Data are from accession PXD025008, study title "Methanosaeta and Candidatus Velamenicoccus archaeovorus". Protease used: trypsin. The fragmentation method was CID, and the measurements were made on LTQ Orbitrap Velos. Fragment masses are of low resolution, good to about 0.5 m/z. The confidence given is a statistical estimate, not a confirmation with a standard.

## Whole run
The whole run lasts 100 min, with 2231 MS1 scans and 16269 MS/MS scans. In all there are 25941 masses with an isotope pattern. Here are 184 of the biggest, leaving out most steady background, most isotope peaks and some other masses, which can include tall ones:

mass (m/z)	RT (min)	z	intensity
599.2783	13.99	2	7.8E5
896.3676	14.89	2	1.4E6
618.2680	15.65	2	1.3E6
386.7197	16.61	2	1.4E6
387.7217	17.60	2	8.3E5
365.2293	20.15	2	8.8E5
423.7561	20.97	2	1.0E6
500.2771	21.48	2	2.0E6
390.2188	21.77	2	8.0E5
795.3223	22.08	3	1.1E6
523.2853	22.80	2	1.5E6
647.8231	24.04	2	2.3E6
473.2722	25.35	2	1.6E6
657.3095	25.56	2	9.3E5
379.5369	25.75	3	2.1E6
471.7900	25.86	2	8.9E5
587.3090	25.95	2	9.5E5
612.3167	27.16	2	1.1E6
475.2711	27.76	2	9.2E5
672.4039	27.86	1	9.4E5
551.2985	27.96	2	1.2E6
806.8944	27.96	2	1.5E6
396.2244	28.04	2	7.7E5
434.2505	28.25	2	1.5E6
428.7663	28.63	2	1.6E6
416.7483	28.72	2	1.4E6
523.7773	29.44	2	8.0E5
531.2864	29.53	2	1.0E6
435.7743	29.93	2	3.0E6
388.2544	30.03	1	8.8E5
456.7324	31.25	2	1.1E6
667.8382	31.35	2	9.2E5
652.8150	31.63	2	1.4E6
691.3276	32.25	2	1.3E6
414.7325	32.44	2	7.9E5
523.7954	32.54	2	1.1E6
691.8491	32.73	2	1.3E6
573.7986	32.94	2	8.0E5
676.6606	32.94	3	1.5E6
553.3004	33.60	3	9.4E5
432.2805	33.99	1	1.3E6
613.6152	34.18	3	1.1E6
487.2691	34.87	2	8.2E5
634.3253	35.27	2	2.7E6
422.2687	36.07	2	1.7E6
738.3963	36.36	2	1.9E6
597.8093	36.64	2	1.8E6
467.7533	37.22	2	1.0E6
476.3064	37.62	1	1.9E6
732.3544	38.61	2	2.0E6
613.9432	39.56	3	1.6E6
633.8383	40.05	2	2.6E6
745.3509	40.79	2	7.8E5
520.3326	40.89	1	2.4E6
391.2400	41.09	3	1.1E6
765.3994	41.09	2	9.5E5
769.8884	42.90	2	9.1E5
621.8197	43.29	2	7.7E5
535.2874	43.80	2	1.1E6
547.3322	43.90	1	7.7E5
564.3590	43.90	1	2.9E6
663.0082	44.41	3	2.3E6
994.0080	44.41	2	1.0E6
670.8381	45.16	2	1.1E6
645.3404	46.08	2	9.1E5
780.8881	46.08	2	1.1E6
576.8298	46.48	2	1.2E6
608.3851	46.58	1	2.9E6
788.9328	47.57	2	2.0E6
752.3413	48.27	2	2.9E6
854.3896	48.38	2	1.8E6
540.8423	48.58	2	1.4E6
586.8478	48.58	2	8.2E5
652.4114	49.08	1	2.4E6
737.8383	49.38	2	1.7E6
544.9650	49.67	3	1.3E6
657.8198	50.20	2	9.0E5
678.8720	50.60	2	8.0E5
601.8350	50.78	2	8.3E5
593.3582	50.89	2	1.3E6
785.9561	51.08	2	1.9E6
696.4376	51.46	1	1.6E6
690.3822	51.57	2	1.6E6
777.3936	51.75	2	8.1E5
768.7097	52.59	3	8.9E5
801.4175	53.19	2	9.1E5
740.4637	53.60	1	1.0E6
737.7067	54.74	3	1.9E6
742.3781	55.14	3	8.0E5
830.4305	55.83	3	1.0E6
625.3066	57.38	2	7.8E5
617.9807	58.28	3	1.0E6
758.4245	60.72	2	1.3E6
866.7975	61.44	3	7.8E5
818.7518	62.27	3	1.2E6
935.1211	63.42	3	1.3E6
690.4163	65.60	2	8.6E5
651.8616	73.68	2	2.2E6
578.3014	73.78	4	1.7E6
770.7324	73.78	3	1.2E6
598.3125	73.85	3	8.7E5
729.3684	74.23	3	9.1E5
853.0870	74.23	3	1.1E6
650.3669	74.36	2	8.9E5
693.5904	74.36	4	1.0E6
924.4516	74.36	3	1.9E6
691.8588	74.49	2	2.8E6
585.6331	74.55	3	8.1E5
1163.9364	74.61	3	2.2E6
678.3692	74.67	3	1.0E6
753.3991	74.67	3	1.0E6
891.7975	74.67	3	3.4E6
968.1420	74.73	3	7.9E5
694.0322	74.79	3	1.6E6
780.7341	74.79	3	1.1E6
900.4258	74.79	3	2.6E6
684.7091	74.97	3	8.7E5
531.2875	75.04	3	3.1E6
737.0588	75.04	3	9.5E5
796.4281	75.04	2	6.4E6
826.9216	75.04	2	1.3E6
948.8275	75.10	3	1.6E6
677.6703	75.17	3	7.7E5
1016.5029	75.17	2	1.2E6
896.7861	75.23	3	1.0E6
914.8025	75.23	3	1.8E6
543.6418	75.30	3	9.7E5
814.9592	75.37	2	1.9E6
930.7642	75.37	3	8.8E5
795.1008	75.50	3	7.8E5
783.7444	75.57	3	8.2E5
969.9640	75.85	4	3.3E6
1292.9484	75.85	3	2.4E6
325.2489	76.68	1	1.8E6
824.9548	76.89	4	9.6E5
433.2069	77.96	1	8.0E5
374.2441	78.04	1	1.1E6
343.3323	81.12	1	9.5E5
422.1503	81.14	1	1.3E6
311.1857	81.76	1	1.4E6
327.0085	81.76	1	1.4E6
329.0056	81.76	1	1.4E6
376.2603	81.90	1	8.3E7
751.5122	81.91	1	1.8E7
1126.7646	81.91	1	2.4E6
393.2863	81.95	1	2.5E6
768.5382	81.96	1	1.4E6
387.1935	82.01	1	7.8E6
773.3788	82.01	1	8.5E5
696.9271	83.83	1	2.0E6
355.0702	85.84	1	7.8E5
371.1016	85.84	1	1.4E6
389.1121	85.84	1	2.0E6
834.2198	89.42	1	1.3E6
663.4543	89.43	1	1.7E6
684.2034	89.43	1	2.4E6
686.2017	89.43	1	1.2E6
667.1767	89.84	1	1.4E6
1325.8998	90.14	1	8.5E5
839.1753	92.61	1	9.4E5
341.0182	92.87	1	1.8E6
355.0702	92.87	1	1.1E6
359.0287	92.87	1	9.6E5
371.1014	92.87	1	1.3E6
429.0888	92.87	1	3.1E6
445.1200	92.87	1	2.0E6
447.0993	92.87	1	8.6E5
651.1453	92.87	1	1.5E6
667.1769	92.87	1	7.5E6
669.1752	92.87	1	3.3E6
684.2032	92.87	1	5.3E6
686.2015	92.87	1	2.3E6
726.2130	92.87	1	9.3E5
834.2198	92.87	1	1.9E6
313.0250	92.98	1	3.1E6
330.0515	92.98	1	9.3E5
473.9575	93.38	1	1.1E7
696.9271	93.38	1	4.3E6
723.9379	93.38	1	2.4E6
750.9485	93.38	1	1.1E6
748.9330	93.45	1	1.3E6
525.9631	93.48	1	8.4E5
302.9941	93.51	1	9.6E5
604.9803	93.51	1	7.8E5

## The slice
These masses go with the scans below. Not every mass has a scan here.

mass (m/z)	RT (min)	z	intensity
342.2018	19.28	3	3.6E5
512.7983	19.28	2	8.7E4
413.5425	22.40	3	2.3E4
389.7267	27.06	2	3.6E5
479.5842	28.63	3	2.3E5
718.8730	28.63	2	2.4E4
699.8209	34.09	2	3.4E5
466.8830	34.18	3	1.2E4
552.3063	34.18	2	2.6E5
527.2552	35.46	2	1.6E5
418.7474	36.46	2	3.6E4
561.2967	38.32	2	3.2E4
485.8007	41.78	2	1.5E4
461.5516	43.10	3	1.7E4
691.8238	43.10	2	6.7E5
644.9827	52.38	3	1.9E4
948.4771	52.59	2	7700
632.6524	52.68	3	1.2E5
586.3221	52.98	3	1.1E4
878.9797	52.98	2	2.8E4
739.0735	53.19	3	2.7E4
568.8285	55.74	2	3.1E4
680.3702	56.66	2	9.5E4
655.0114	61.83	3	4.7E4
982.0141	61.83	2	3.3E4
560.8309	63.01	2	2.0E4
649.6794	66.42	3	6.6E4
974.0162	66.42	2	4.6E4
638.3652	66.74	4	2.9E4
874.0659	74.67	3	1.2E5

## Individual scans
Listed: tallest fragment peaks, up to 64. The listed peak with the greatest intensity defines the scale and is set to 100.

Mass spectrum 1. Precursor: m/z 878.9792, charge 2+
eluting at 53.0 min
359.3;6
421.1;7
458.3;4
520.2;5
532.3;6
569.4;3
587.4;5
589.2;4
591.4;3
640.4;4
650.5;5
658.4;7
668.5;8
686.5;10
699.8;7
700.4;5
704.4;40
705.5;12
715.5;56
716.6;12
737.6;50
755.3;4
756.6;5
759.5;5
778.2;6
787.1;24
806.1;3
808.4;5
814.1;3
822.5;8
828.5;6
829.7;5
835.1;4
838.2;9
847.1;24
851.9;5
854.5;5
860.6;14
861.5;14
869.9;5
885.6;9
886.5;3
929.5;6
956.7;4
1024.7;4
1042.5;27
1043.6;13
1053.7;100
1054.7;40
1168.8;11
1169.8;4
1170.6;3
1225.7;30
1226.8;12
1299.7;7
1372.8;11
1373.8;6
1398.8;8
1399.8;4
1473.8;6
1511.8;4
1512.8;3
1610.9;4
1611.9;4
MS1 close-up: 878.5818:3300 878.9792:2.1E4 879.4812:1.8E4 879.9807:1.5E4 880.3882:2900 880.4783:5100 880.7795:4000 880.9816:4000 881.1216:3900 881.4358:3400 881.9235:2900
Peak assignments: 359.3 y3; 458.3 y4; 532.3 b5; 569.4 y5-H2O; 587.4 y5; 589.2 b6; 640.4 y6-H2O; 658.4 y6; 686.5 b7-H2O; 704.4 b7; 705.5 b7 isotope; 715.5 y7; 716.6 y7 isotope; 737.6 y15++; 787.1 y16++; 822.5 y17++; 828.5 y8; 854.5 b9-H2O; 885.6 y9; 886.5 y9 isotope; 929.5 b10; 956.7 y10; 1024.7 b11-H2O; 1042.5 b11; 1043.6 b11 isotope; 1053.7 y11; 1054.7 y11 isotope; 1168.8 y12; 1169.8 y12 isotope; 1170.6 b13; 1225.7 y13; 1226.8 y13 isotope; 1299.7 b14; 1372.8 y14; 1373.8 y14 isotope; 1398.8 b15; 1399.8 b15 isotope; 1473.8 y15; 1511.8 b16; 1512.8 b16 isotope; 1610.9 b17; 1611.9 b17 isotope
Candidate: IAVTM(ox)GDPAGIGAEVLVK (confidence 0.99)

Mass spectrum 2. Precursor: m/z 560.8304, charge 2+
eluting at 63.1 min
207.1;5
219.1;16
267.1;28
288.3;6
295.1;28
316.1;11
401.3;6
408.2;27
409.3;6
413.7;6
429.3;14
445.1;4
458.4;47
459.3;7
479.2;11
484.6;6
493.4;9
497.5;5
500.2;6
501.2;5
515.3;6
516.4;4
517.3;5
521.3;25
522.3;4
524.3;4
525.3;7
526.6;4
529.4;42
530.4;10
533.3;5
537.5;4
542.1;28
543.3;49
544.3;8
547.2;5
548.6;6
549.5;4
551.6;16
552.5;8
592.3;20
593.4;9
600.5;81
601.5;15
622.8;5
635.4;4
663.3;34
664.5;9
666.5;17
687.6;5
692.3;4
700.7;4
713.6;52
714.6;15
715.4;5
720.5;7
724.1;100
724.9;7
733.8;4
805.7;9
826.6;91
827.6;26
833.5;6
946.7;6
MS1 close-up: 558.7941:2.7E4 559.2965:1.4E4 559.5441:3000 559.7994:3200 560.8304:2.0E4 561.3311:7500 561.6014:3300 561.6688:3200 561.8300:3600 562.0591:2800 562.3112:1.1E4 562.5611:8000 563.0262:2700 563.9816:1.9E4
Peak assignments: 267.1 a2; 288.3 y2; 295.1 b2; 401.3 y3; 408.2 b3; 409.3 b3 isotope; 458.4 y4; 459.3 y4 isotope; 493.4 a4; 521.3 b4; 522.3 b4 isotope; 529.4 y5; 530.4 y5 isotope; 592.3 b5; 593.4 b5 isotope; 600.5 y6; 601.5 y6 isotope; 635.4 a6; 663.3 b6; 664.5 b6 isotope; 713.6 y7; 714.6 y7 isotope; 720.5 b7; 826.6 y8; 827.6 y8 isotope; 833.5 b8; 946.7 b9
Candidate: YMLLAAGILR (confidence 0.99)

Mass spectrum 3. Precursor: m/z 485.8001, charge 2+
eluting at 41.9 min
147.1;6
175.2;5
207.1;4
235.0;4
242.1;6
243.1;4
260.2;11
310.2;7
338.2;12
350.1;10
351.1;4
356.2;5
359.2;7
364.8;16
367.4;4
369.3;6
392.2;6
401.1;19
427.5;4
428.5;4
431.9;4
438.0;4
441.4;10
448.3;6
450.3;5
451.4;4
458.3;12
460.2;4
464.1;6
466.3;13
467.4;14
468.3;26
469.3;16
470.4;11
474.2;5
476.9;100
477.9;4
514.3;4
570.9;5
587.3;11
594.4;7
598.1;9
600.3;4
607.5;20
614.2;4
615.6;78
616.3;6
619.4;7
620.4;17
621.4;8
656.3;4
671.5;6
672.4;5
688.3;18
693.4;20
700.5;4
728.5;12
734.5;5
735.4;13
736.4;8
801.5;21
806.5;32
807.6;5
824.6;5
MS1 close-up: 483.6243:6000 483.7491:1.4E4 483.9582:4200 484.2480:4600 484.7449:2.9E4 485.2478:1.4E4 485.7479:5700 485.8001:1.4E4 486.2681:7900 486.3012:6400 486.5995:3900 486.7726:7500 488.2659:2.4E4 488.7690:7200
Peak assignments: 147.1 y1; 260.2 y2; 338.2 b3-H2O; 356.2 b3; 359.2 y3; 364.8 y6++; 466.3 b4-H2O; 467.4 b4-NH3; 476.9 precursor-H2O++; 594.4 b5-H2O; 615.6 y5; 693.4 b6-H2O; 728.5 y6; 806.5 b7-H2O
Candidate: ELIQQVLK (confidence 0.80)

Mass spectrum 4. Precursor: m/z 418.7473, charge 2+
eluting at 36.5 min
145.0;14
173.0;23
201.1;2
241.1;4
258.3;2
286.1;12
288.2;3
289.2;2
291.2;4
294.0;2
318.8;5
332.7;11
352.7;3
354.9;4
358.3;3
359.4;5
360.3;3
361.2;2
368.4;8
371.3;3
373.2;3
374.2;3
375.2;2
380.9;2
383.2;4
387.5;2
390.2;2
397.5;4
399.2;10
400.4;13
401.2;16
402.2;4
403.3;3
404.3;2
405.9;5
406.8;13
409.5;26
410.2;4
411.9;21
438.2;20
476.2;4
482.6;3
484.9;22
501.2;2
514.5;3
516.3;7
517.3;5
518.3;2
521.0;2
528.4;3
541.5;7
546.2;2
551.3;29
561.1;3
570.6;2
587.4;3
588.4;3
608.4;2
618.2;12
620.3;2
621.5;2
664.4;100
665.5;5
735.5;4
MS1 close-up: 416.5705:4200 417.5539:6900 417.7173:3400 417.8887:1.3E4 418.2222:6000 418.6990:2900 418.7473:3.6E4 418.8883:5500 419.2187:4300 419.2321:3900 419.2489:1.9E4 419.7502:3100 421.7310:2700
Peak assignments: 145.0 a2; 173.0 b2; 286.1 b3; 291.2 y3; 332.7 y6++; 399.2 b4; 409.5 precursor-H2O++; 438.2 y4; 551.3 y5; 664.4 y6; 665.5 y6 isotope; 735.5 y7
Candidate: TALIFGSK (confidence 0.99)

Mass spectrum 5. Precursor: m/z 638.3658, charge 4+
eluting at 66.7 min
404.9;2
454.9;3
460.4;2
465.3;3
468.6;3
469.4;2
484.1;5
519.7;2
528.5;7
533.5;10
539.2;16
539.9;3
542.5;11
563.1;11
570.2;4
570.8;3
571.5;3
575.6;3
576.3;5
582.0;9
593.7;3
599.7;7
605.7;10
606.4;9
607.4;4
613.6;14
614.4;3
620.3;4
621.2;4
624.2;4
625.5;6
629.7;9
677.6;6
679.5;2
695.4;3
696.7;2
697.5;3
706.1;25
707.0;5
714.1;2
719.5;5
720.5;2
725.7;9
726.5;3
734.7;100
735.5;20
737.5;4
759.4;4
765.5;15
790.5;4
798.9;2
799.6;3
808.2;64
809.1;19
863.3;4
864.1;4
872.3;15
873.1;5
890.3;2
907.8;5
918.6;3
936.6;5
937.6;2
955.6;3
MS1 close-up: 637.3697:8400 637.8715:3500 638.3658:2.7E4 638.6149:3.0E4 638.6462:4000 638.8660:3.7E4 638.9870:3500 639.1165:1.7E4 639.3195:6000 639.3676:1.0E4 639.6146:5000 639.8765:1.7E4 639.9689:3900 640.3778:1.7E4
Peak assignments: 539.2 y15+++; 542.5 b10++; 563.1 y10++; 582.0 y16+++; 605.7 y17+++; 606.4 b6-H2O; 613.6 y11++; 706.1 y13++; 734.7 y14++; 737.5 b7; 765.5 y22+++; 808.2 y15++; 872.3 y16++; 936.6 b9; 937.6 b9 isotope
Candidate: EKPIGVIAQFGGQTPLNIAAELKR (confidence 0.90)

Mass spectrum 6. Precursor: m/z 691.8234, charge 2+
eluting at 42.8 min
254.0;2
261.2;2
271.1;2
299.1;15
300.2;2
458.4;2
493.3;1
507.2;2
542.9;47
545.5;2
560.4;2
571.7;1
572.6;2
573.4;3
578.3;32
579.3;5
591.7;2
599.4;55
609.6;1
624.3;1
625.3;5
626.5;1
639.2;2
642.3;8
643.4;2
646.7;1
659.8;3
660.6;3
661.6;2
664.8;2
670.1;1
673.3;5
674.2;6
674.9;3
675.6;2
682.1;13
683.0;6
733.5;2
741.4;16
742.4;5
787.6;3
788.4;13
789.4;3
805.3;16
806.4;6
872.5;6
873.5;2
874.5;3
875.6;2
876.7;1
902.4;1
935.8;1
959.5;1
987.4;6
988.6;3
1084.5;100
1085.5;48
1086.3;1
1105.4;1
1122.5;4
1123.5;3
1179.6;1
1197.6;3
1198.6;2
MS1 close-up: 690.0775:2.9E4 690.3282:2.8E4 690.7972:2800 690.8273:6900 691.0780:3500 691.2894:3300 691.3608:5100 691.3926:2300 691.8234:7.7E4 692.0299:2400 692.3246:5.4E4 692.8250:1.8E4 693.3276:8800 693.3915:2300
Peak assignments: 261.2 y3; 271.1 a3; 299.1 b3; 542.9 y10++; 578.3 y6; 579.3 y6 isotope; 599.4 y11++; 625.3 b6-NH3; 626.5 b6-NH3 isotope; 642.3 b6; 643.4 b6 isotope; 741.4 y7; 742.4 y7 isotope; 788.4 b7-NH3; 789.4 b7-NH3 isotope; 805.3 b7; 806.4 b7 isotope; 872.5 y8; 873.5 y8 isotope; 987.4 y9; 988.6 y9 isotope; 1084.5 y10; 1085.5 y10 isotope; 1122.5 b10; 1123.5 b10 isotope; 1197.6 y11; 1198.6 y11 isotope
Candidate: ANLPDMYPGYGGK (confidence 0.99)

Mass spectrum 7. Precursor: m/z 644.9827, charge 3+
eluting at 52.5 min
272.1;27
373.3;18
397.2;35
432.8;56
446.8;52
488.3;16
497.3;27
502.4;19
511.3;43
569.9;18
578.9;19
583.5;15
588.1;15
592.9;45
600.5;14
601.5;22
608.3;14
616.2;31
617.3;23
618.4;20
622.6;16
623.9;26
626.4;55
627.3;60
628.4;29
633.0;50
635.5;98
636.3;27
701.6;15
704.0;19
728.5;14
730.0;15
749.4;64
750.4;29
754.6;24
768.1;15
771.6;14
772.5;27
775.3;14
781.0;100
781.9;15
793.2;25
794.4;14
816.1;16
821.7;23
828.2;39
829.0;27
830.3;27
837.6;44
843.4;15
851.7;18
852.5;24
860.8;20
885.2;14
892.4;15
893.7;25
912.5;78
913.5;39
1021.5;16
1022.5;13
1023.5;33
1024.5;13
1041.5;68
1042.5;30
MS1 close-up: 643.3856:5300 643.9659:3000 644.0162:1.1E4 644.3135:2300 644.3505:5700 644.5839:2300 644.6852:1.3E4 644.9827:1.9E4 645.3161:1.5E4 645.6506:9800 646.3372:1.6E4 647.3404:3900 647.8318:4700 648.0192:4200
Peak assignments: 373.3 y3; 397.2 b7++; 446.8 b8++; 488.3 y4; 502.4 b9-H2O++; 511.3 b9++; 592.9 b10++; 635.5 y5 or y10++; 704.0 y11++; 749.4 y6; 750.4 y6 isotope; 768.1 y12++; 775.3 b7-H2O; 781.0 b13++; 793.2 b7; 837.6 b14++; 892.4 b8; 912.5 y7; 913.5 y7 isotope; 1021.5 b9; 1022.5 b9 isotope; 1041.5 y8; 1042.5 y8 isotope
Candidate: (pyro)-QEGTKHEVEYNFDLLK (confidence 0.99)

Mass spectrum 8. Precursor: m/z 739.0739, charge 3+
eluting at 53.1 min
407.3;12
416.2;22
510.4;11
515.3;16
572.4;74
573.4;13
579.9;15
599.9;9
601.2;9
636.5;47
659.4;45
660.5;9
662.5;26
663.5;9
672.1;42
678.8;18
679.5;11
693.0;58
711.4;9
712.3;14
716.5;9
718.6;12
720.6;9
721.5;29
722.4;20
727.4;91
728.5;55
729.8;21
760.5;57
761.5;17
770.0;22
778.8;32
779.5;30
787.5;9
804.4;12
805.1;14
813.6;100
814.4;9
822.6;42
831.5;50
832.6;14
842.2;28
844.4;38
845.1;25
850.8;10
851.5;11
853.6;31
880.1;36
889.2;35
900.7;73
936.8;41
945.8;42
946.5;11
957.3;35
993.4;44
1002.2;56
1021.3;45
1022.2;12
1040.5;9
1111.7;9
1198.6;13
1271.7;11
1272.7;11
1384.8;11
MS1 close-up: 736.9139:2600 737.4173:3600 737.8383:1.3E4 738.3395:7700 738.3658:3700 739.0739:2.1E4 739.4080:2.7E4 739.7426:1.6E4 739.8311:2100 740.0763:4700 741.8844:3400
Peak assignments: 416.2 y3; 510.4 b5; 515.3 y4; 572.4 y5; 573.4 y5 isotope; 601.2 b11++; 636.5 b12++; 659.4 y6; 660.5 y6 isotope; 693.0 b13++; 716.5 a7; 760.5 y7; 761.5 y7 isotope; 770.0 b15-H2O++; 778.8 b15++; 805.1 y15++; 822.6 b16++; 831.5 y8; 832.6 y8 isotope; 842.2 b17-H2O++; 853.6 y16++; 889.2 y17++; 900.7 b18++; 945.8 y18++; 957.3 b19++; 1002.2 y19++; 1021.3 b20++; 1271.7 b12; 1272.7 b12 isotope; 1384.8 b13
Candidate: VLILAPHPDDEAIATSGVIQR (confidence 0.99)

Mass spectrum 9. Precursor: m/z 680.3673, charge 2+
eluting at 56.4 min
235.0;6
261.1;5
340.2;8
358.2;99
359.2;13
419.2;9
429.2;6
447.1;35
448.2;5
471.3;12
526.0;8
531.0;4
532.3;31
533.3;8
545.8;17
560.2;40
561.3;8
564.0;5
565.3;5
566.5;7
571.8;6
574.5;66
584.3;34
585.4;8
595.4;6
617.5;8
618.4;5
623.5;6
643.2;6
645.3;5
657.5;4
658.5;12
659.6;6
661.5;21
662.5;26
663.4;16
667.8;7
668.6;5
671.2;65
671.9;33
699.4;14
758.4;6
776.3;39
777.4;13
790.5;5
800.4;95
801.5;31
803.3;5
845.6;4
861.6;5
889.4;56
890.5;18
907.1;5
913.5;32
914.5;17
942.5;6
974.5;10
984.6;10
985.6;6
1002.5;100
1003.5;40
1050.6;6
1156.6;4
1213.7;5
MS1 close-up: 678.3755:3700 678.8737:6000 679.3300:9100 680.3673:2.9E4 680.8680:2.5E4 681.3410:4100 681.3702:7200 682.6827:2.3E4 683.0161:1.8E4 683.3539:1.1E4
Peak assignments: 261.1 y3; 340.2 y4-H2O; 358.2 y4; 359.2 y4 isotope; 419.2 a4; 429.2 b4-H2O; 447.1 b4; 448.2 b4 isotope; 471.3 y5; 526.0 y10++; 532.3 a5; 560.2 b5; 561.3 b5 isotope; 574.5 y11++; 584.3 y6; 585.4 y6 isotope; 643.2 b6-H2O; 661.5 b6; 671.2 precursor-H2O++; 699.4 y7; 758.4 b7-H2O; 776.3 b7; 777.4 b7 isotope; 800.4 y8; 801.5 y8 isotope; 889.4 b8; 890.5 b8 isotope; 913.5 y9; 914.5 y9 isotope; 974.5 a9; 984.6 b9-H2O; 1002.5 b9; 1003.5 b9 isotope; 1050.6 y10; 1156.6 b11; 1213.7 b12
Candidate: (pyro)-QTPHITDLLPGGK (confidence 0.99)

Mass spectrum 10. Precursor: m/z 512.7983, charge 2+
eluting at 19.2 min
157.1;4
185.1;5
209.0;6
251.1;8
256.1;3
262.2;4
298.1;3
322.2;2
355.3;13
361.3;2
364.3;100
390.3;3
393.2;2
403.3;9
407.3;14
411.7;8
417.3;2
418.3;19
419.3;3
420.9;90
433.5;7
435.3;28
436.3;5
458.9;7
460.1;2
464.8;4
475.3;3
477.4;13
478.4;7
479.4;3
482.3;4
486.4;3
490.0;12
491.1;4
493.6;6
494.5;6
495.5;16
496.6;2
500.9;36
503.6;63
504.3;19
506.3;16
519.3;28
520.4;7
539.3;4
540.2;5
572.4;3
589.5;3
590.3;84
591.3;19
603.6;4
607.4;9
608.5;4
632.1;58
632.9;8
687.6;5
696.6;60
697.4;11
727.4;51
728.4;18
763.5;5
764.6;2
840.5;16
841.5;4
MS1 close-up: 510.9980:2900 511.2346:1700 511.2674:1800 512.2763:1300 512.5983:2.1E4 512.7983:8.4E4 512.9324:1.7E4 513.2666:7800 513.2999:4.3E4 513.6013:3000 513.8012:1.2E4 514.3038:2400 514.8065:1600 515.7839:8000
Peak assignments: 185.1 b2; 262.2 y2; 298.1 b3; 355.3 y7-H2O++; 361.3 y3; 364.3 y7++; 407.3 a4; 417.3 b4-H2O; 418.3 y4; 419.3 y4 isotope; 420.9 y8++; 435.3 b4; 436.3 b4 isotope; 477.4 y9++; 503.6 precursor-H2O++; 506.3 b5; 519.3 y5; 520.4 y5 isotope; 572.4 y6-H2O; 589.5 b6-H2O; 590.3 y6; 591.3 y6 isotope; 607.4 b6; 608.5 b6 isotope; 727.4 y7; 728.4 y7 isotope; 763.5 b8; 764.6 b8 isotope; 840.5 y8; 841.5 y8 isotope
Candidate: ALLHATGVSR (confidence 0.99)

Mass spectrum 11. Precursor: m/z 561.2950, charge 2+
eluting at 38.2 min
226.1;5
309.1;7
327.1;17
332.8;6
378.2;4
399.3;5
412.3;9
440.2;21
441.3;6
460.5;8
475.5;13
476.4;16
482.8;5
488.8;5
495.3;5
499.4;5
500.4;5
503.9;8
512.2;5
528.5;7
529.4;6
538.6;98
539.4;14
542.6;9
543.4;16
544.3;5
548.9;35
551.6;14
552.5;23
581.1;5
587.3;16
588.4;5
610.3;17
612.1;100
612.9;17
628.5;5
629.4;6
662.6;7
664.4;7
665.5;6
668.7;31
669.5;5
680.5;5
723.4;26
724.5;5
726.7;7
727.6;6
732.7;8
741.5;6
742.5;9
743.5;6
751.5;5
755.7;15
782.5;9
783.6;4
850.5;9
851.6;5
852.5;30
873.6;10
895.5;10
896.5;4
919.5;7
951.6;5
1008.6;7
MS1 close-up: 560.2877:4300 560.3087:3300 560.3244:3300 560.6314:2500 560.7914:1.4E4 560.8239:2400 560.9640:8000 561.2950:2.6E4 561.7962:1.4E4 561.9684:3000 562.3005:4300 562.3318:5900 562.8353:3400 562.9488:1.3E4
Peak assignments: 399.3 b4; 476.4 y8++; 495.3 y4; 512.2 b5; 552.5 precursor-H2O++; 610.3 y5; 723.4 y6; 741.5 b7; 852.5 y7; 951.6 y8; 1008.6 y9
Candidate: LGVEIDNAYK (confidence 0.90)

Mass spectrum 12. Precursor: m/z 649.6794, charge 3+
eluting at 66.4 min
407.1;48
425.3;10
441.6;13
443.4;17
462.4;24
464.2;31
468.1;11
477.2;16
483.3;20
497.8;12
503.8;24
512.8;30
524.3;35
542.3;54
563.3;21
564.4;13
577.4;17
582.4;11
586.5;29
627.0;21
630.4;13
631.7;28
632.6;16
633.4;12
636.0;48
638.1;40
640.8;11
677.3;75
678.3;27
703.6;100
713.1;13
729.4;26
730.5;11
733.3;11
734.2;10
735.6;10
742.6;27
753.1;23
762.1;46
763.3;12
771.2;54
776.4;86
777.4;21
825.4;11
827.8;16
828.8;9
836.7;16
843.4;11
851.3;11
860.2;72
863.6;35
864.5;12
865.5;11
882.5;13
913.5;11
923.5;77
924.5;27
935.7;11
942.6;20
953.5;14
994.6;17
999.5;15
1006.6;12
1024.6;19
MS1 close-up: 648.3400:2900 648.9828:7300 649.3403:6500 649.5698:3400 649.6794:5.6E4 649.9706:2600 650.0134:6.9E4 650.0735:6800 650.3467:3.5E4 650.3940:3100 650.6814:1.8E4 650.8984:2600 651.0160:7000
Peak assignments: 407.1 y3; 425.3 b4-H2O; 464.2 y4; 477.2 b10++; 497.8 y9++; 512.8 b11++; 524.3 b5-H2O or y10-H2O++; 542.3 b5; 563.3 y5; 586.5 b12++; 636.0 b13++; 677.3 y6; 678.3 y6 isotope; 703.6 y14++; 742.6 b15++; 753.1 y15++; 762.1 b16-H2O++; 771.2 b16++; 776.4 y7; 777.4 y7 isotope; 825.4 b8; 836.7 b17++; 860.2 y17++; 882.5 b9; 923.5 y8; 953.5 b10; 994.6 y9; 1024.6 b11
Candidate: VETIVPSVGAAFVNVGMEK (confidence 0.99)

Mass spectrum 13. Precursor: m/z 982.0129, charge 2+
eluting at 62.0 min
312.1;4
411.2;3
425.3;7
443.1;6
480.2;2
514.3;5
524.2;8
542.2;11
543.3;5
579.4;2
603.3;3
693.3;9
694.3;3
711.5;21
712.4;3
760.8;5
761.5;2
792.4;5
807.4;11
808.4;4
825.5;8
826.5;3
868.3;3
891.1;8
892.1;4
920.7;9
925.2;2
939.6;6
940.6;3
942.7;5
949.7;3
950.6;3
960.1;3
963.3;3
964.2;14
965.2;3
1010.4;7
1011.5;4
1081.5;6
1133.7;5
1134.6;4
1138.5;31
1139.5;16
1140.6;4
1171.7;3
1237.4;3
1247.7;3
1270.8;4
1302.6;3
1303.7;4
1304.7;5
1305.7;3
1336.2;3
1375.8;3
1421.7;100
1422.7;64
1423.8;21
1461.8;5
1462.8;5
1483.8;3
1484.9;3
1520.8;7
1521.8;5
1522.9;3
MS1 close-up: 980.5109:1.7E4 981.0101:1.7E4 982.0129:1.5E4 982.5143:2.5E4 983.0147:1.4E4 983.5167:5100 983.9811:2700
Against scan 12, the neutral mass is about 15.99 Da heavier. Shared peaks include scan 12's b5 and b8. Moved by the same mass: that scan's y4 to 480.2, y5 to 579.4, y6 to 693.3, y7 to 792.4, y9 to 1010.4.
Peak assignments: 312.1 b3-H2O; 425.3 b4-H2O; 443.1 b4; 480.2 y4; 514.3 a5; 524.2 b5-H2O; 542.2 b5; 543.3 b5 isotope; 579.4 y5; 693.3 y6; 694.3 y6 isotope; 711.5 y14++; 792.4 y7; 807.4 b8-H2O; 808.4 b8-H2O isotope; 825.5 b8; 826.5 b8 isotope; 1010.4 y9; 1011.5 y9 isotope; 1081.5 y10; 1138.5 y11; 1139.5 y11 isotope; 1171.7 b12; 1270.8 b13; 1421.7 y14; 1422.7 y14 isotope; 1483.8 b15; 1484.9 b15 isotope; 1520.8 y15; 1521.8 y15 isotope
Candidate: VETIVPSVGAAFVNVGM(ox)EK (confidence 0.99)

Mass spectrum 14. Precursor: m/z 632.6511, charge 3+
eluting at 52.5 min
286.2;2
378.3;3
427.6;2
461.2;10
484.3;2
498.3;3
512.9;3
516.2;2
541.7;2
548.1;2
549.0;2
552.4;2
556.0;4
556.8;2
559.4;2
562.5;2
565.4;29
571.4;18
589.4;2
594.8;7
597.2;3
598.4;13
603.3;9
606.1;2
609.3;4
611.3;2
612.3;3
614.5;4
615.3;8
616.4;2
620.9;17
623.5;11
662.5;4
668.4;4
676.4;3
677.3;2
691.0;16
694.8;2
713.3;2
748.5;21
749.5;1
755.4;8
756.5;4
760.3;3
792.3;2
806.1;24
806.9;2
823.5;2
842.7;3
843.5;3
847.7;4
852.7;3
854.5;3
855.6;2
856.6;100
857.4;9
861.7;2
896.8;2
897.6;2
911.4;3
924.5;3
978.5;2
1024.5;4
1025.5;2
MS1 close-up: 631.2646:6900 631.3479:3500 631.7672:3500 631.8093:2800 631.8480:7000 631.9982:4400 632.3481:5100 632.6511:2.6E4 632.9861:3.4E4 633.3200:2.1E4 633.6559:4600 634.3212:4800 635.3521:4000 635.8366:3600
Peak assignments: 378.3 y7++; 461.2 y14+++; 498.3 b5-H2O; 512.9 b11-H2O++; 565.4 y17-H2O+++; 571.4 b12++ or y17+++; 598.4 y11++; 603.3 y18-H2O+++ or y18-NH3+++; 611.3 y5; 662.5 y13++; 668.4 y6; 691.0 y14++; 748.5 y15++; 755.4 y7; 756.5 y7 isotope; 806.1 y16++; 854.5 y8; 855.6 y8 isotope; 856.6 y17++; 861.7 b18++; 911.4 b10-H2O; 1024.5 b11-H2O; 1025.5 b11-H2O isotope
Candidate: ALTDDGAGLDIVSGGELHR (confidence 0.99)

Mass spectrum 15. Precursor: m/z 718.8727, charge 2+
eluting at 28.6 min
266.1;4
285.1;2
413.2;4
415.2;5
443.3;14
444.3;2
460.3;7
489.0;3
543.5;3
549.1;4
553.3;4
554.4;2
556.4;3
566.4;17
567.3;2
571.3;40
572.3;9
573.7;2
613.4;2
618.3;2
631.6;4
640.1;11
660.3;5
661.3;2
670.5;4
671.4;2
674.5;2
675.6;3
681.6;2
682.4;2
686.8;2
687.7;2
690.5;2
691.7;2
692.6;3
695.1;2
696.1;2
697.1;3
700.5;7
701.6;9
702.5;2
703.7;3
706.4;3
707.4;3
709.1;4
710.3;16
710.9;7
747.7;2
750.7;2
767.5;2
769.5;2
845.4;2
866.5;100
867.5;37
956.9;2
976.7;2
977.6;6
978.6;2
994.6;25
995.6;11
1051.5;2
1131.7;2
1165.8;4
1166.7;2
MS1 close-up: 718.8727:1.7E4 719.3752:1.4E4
Peak assignments: 415.2 a4; 443.3 y4 or b4; 543.5 a5; 553.3 b5-H2O; 556.4 y5; 566.4 y10++; 571.3 b5; 572.3 b5 isotope; 640.1 y11++; 670.5 y6; 671.4 y6 isotope; 675.6 y12++; 710.3 precursor-H2O++; 767.5 b7; 866.5 y8; 867.5 y8 isotope; 994.6 y9 or b9; 1165.8 b11; 1166.7 b11 isotope
Candidate: SAFHQPVNIGNPR (confidence 0.99)

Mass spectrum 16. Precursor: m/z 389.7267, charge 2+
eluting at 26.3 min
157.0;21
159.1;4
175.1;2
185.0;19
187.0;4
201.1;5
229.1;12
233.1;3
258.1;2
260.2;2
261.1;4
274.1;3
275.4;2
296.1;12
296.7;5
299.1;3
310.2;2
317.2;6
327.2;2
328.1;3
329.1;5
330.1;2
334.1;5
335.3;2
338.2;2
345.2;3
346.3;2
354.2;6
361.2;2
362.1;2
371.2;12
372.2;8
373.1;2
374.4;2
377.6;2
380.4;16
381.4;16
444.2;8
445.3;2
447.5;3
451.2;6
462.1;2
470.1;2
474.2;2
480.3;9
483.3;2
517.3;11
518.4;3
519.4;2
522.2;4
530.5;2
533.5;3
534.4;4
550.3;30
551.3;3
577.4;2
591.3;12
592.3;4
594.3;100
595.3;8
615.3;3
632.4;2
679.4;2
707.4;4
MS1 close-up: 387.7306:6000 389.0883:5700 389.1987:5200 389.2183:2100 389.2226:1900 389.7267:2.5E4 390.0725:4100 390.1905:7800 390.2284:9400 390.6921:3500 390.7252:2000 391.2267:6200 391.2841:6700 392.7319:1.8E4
Peak assignments: 157.0 a2; 185.0 b2; 299.1 b3; 317.2 y3; 354.2 y6++; 444.2 b4-H2O; 480.3 y4; 594.3 y5; 595.3 y5 isotope; 615.3 b6-NH3; 632.4 b6; 707.4 y6
Candidate: ALNYGLK (confidence 0.99)

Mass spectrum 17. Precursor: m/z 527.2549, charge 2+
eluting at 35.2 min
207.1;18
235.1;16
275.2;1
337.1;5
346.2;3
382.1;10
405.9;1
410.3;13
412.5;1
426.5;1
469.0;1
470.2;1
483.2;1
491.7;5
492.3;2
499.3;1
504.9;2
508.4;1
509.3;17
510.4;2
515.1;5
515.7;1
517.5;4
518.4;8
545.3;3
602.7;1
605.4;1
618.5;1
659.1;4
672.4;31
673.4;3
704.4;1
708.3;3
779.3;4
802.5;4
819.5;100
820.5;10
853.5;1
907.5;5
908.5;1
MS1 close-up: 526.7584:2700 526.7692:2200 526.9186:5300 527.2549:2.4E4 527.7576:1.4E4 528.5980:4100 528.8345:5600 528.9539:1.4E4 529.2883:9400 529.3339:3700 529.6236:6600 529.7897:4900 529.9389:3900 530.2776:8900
Peak assignments: 207.1 a2; 235.1 b2; 275.2 y2; 337.1 y5++; 346.2 y3; 382.1 b3; 410.3 y6++; 491.7 y7++; 509.3 y4; 510.4 y4 isotope; 518.4 precursor-H2O++; 545.3 b4; 672.4 y5; 673.4 y5 isotope; 708.3 b5; 779.3 b6; 802.5 y6-NH3; 819.5 y6; 820.5 y6 isotope; 907.5 b7; 908.5 b7 isotope
Candidate: AYFYYAQK (confidence 0.99)

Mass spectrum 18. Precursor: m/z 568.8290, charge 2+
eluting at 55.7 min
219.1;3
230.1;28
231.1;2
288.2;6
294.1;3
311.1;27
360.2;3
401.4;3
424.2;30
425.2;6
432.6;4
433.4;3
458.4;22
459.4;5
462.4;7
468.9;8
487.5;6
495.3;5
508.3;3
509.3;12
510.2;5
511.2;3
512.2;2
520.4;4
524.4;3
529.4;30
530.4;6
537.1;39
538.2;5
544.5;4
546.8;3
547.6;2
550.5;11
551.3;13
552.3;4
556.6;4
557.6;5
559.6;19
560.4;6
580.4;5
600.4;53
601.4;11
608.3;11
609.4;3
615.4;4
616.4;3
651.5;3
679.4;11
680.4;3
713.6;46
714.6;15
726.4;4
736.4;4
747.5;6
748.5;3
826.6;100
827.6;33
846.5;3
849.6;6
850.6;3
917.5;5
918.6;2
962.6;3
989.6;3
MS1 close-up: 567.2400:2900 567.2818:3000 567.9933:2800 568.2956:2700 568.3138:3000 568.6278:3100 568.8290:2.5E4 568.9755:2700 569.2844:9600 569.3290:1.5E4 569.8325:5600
Against scan 2, this peptide measures about 16.00 Da heavier. Shared peaks include that scan's y2, y3, y4, y5, y6, y7 and y8. Moved by the same mass: that scan's b2 to 311.1, b3 to 424.2, b4 to 537.1, b5 to 608.3, b6 to 679.4.
Peak assignments: 288.2 y2; 311.1 b2; 401.4 y3; 424.2 b3; 425.2 b3 isotope; 458.4 y4; 459.4 y4 isotope; 509.3 a4; 529.4 y5; 530.4 y5 isotope; 537.1 b4; 538.2 b4 isotope; 580.4 a5; 600.4 y6; 601.4 y6 isotope; 608.3 b5; 609.4 b5 isotope; 679.4 b6; 680.4 b6 isotope; 713.6 y7; 714.6 y7 isotope; 736.4 b7; 826.6 y8; 827.6 y8 isotope; 849.6 b8; 850.6 b8 isotope; 962.6 b9
Candidate: YM(ox)LLAAGILR (confidence 0.99)

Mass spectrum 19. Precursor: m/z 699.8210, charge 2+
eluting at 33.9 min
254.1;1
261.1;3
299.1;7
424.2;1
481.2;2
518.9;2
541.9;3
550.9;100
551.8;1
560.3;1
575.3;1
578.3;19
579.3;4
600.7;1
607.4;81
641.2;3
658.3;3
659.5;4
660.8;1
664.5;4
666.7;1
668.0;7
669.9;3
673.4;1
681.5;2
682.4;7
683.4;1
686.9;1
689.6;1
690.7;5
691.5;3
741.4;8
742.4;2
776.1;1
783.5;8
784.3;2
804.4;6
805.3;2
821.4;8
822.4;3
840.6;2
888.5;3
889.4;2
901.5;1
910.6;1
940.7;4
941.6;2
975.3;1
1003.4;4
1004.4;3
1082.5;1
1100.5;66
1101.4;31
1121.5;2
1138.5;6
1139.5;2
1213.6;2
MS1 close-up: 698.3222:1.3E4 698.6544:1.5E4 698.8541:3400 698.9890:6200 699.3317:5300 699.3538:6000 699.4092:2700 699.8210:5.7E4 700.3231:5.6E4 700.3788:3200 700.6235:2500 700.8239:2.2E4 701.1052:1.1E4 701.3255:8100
Against scan 6, the neutral mass is about 16.00 Da heavier. Shared peaks include scan 6's b3, y3, y6 and y7. Shifted by that mass: scan 6's b6 to 658.3, b7 to 821.4, b10 to 1138.5, y8 to 888.5, y9 to 1003.4.
Peak assignments: 261.1 y3; 299.1 b3; 424.2 y4; 481.2 y5; 550.9 y10++; 578.3 y6; 579.3 y6 isotope; 607.4 y11++; 641.2 b6-NH3; 658.3 b6; 664.5 y12++; 741.4 y7; 742.4 y7 isotope; 804.4 b7-NH3; 805.3 b7-NH3 isotope; 821.4 b7; 822.4 b7 isotope; 888.5 y8; 889.4 y8 isotope; 1003.4 y9; 1004.4 y9 isotope; 1100.5 y10; 1101.4 y10 isotope; 1138.5 b10; 1139.5 b10 isotope; 1213.6 y11
Candidate: ANLPDM(ox)YPGYGGK (confidence 0.99)

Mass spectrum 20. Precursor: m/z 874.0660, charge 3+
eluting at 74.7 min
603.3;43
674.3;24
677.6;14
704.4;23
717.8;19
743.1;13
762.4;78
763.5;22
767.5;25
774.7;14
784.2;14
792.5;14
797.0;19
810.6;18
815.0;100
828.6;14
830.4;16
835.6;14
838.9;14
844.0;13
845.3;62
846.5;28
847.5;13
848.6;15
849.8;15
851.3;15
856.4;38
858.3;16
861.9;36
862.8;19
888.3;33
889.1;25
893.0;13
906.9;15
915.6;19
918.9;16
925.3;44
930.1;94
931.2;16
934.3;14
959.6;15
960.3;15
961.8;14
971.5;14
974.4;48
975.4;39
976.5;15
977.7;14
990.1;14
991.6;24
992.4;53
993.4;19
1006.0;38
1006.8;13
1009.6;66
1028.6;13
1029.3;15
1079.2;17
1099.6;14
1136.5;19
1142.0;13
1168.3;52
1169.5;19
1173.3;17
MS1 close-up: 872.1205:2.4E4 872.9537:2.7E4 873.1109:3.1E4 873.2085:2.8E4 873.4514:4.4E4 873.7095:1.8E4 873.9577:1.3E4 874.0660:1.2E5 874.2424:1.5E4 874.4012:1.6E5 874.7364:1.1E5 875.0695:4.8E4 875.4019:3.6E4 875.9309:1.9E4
Peak assignments: 677.6 b11++; 762.4 y6; 763.5 y6 isotope; 784.2 b13++; 815.0 y13++; 845.3 b7; 846.5 b7 isotope; 848.6 b14++; 888.3 y14++; 925.3 y7; 930.1 b15++; 974.4 b8-H2O; 992.4 b8; 993.4 b8 isotope; 1168.3 y9; 1169.5 y9 isotope; 1173.3 b19++
Candidate: FGSNEYFFPYTVDQYPLEFEK (confidence 0.90)

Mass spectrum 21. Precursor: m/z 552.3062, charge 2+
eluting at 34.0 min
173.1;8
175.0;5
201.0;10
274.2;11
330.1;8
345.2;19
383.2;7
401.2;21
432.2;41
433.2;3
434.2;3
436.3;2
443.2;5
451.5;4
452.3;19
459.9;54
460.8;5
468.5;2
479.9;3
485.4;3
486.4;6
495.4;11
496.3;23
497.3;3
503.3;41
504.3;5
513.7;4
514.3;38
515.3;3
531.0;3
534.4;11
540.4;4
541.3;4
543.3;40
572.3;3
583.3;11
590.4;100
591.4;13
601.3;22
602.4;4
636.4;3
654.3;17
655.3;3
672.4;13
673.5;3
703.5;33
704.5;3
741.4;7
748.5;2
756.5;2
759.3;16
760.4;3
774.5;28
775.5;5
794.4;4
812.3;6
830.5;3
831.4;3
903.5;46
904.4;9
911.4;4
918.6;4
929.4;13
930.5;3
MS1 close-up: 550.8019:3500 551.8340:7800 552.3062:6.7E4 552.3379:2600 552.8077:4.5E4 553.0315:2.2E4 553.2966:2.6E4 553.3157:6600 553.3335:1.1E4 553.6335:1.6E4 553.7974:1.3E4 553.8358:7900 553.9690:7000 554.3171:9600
Peak assignments: 173.1 a2; 175.0 y1; 201.0 b2; 274.2 y2; 330.1 b3; 345.2 y3; 383.2 b4-H2O; 401.2 b4; 432.2 y4; 433.2 y4 isotope; 452.3 y9++; 485.4 y5-H2O; 496.3 b5-H2O; 497.3 b5-H2O isotope; 503.3 y5; 504.3 y5 isotope; 514.3 b5; 515.3 b5 isotope; 543.3 precursor-H2O++; 572.3 y6-H2O; 583.3 b6-H2O; 590.4 y6; 591.4 y6 isotope; 601.3 b6; 602.4 b6 isotope; 654.3 b7-H2O; 655.3 b7-H2O isotope; 672.4 b7; 673.5 b7 isotope; 703.5 y7; 704.5 y7 isotope; 741.4 b8-H2O; 756.5 y8-H2O; 759.3 b8; 760.4 b8 isotope; 774.5 y8; 775.5 y8 isotope; 812.3 b9-H2O; 830.5 b9; 903.5 y9; 904.4 y9 isotope; 911.4 b10-H2O; 929.4 b10; 930.5 b10 isotope
Candidate: SIEALSASAVR (confidence 0.99)

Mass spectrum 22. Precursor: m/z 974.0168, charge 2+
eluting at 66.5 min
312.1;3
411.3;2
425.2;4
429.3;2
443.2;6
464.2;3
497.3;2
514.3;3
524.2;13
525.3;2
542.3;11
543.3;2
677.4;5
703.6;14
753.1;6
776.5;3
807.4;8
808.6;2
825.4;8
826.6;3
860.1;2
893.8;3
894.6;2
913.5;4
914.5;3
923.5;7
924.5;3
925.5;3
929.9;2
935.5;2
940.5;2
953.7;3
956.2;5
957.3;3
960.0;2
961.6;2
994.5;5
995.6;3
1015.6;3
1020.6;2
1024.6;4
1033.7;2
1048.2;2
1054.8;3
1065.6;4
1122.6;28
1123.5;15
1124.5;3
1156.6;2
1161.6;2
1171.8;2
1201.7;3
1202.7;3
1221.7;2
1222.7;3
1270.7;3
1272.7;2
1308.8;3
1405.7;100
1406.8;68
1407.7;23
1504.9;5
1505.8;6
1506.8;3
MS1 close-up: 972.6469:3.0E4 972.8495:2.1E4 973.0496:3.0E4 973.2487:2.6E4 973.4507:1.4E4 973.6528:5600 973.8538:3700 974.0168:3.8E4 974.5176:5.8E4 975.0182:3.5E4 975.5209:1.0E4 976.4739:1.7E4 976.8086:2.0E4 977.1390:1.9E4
The same neutral mass as scan 12, at another charge and at about the same time. Shared peaks include that scan's b11, y4, y6, y7, y8, y9, y14++ and y17++.
Peak assignments: 312.1 b3-H2O; 425.2 b4-H2O; 443.2 b4; 464.2 y4; 514.3 a5; 524.2 b5-H2O or y10-H2O++; 542.3 b5; 543.3 b5 isotope; 677.4 y6; 703.6 y14++; 776.5 y7; 807.4 b8-H2O; 808.6 b8-H2O isotope; 825.4 b8; 826.6 b8 isotope; 860.1 y17++; 923.5 y8; 935.5 b10-H2O; 953.7 b10; 994.5 y9; 995.6 y9 isotope; 1024.6 b11; 1065.6 y10; 1122.6 y11; 1123.5 y11 isotope; 1171.8 b12; 1221.7 y12; 1270.7 b13; 1308.8 y13; 1405.7 y14; 1406.8 y14 isotope; 1504.9 y15
Candidate: VETIVPSVGAAFVNVGMEK (confidence 0.99)

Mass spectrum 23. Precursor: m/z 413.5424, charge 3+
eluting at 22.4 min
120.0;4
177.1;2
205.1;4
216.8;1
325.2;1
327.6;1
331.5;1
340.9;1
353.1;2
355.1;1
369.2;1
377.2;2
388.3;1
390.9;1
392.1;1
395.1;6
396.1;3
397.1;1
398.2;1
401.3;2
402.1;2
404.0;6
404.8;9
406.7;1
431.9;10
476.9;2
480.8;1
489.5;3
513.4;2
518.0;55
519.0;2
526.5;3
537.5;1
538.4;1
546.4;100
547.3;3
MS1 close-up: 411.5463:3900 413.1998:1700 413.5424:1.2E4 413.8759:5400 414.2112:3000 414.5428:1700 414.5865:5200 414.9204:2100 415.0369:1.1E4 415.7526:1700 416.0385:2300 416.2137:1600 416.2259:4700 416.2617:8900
Peak assignments: 177.1 a2; 205.1 b2; 431.9 y7++; 489.5 y8++; 518.0 y9++; 546.4 y10++
Candidate: FGGDSITETRR (confidence 0.99)

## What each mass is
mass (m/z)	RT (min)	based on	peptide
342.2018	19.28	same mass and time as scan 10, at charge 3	ALLHATGVSR
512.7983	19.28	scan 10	ALLHATGVSR
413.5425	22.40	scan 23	FGGDSITETRR
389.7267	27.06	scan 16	ALNYGLK
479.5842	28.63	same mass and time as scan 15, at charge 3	SAFHQPVNIGNPR
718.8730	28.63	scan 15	SAFHQPVNIGNPR
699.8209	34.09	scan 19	ANLPDM(ox)YPGYGGK
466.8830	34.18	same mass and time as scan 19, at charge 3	ANLPDM(ox)YPGYGGK
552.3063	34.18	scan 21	SIEALSASAVR
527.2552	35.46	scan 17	AYFYYAQK
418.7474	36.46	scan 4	TALIFGSK
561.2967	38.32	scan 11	LGVEIDNAYK
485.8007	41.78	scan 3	ELIQQVLK (uncertain)
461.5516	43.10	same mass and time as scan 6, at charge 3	ANLPDMYPGYGGK
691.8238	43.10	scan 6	ANLPDMYPGYGGK
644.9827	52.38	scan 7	(pyro)-QEGTKHEVEYNFDLLK
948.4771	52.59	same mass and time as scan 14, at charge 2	ALTDDGAGLDIVSGGELHR
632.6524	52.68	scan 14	ALTDDGAGLDIVSGGELHR
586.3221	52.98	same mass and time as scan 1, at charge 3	IAVTM(ox)GDPAGIGAEVLVK
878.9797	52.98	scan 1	IAVTM(ox)GDPAGIGAEVLVK
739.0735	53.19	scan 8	VLILAPHPDDEAIATSGVIQR
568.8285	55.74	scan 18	YM(ox)LLAAGILR
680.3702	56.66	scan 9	(pyro)-QTPHITDLLPGGK
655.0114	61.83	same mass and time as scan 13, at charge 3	VETIVPSVGAAFVNVGM(ox)EK
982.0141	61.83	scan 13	VETIVPSVGAAFVNVGM(ox)EK
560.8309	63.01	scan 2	YMLLAAGILR
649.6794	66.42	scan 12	VETIVPSVGAAFVNVGMEK
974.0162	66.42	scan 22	VETIVPSVGAAFVNVGMEK
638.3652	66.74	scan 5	EKPIGVIAQFGGQTPLNIAAELKR
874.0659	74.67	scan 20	FGSNEYFFPYTVDQYPLEFEK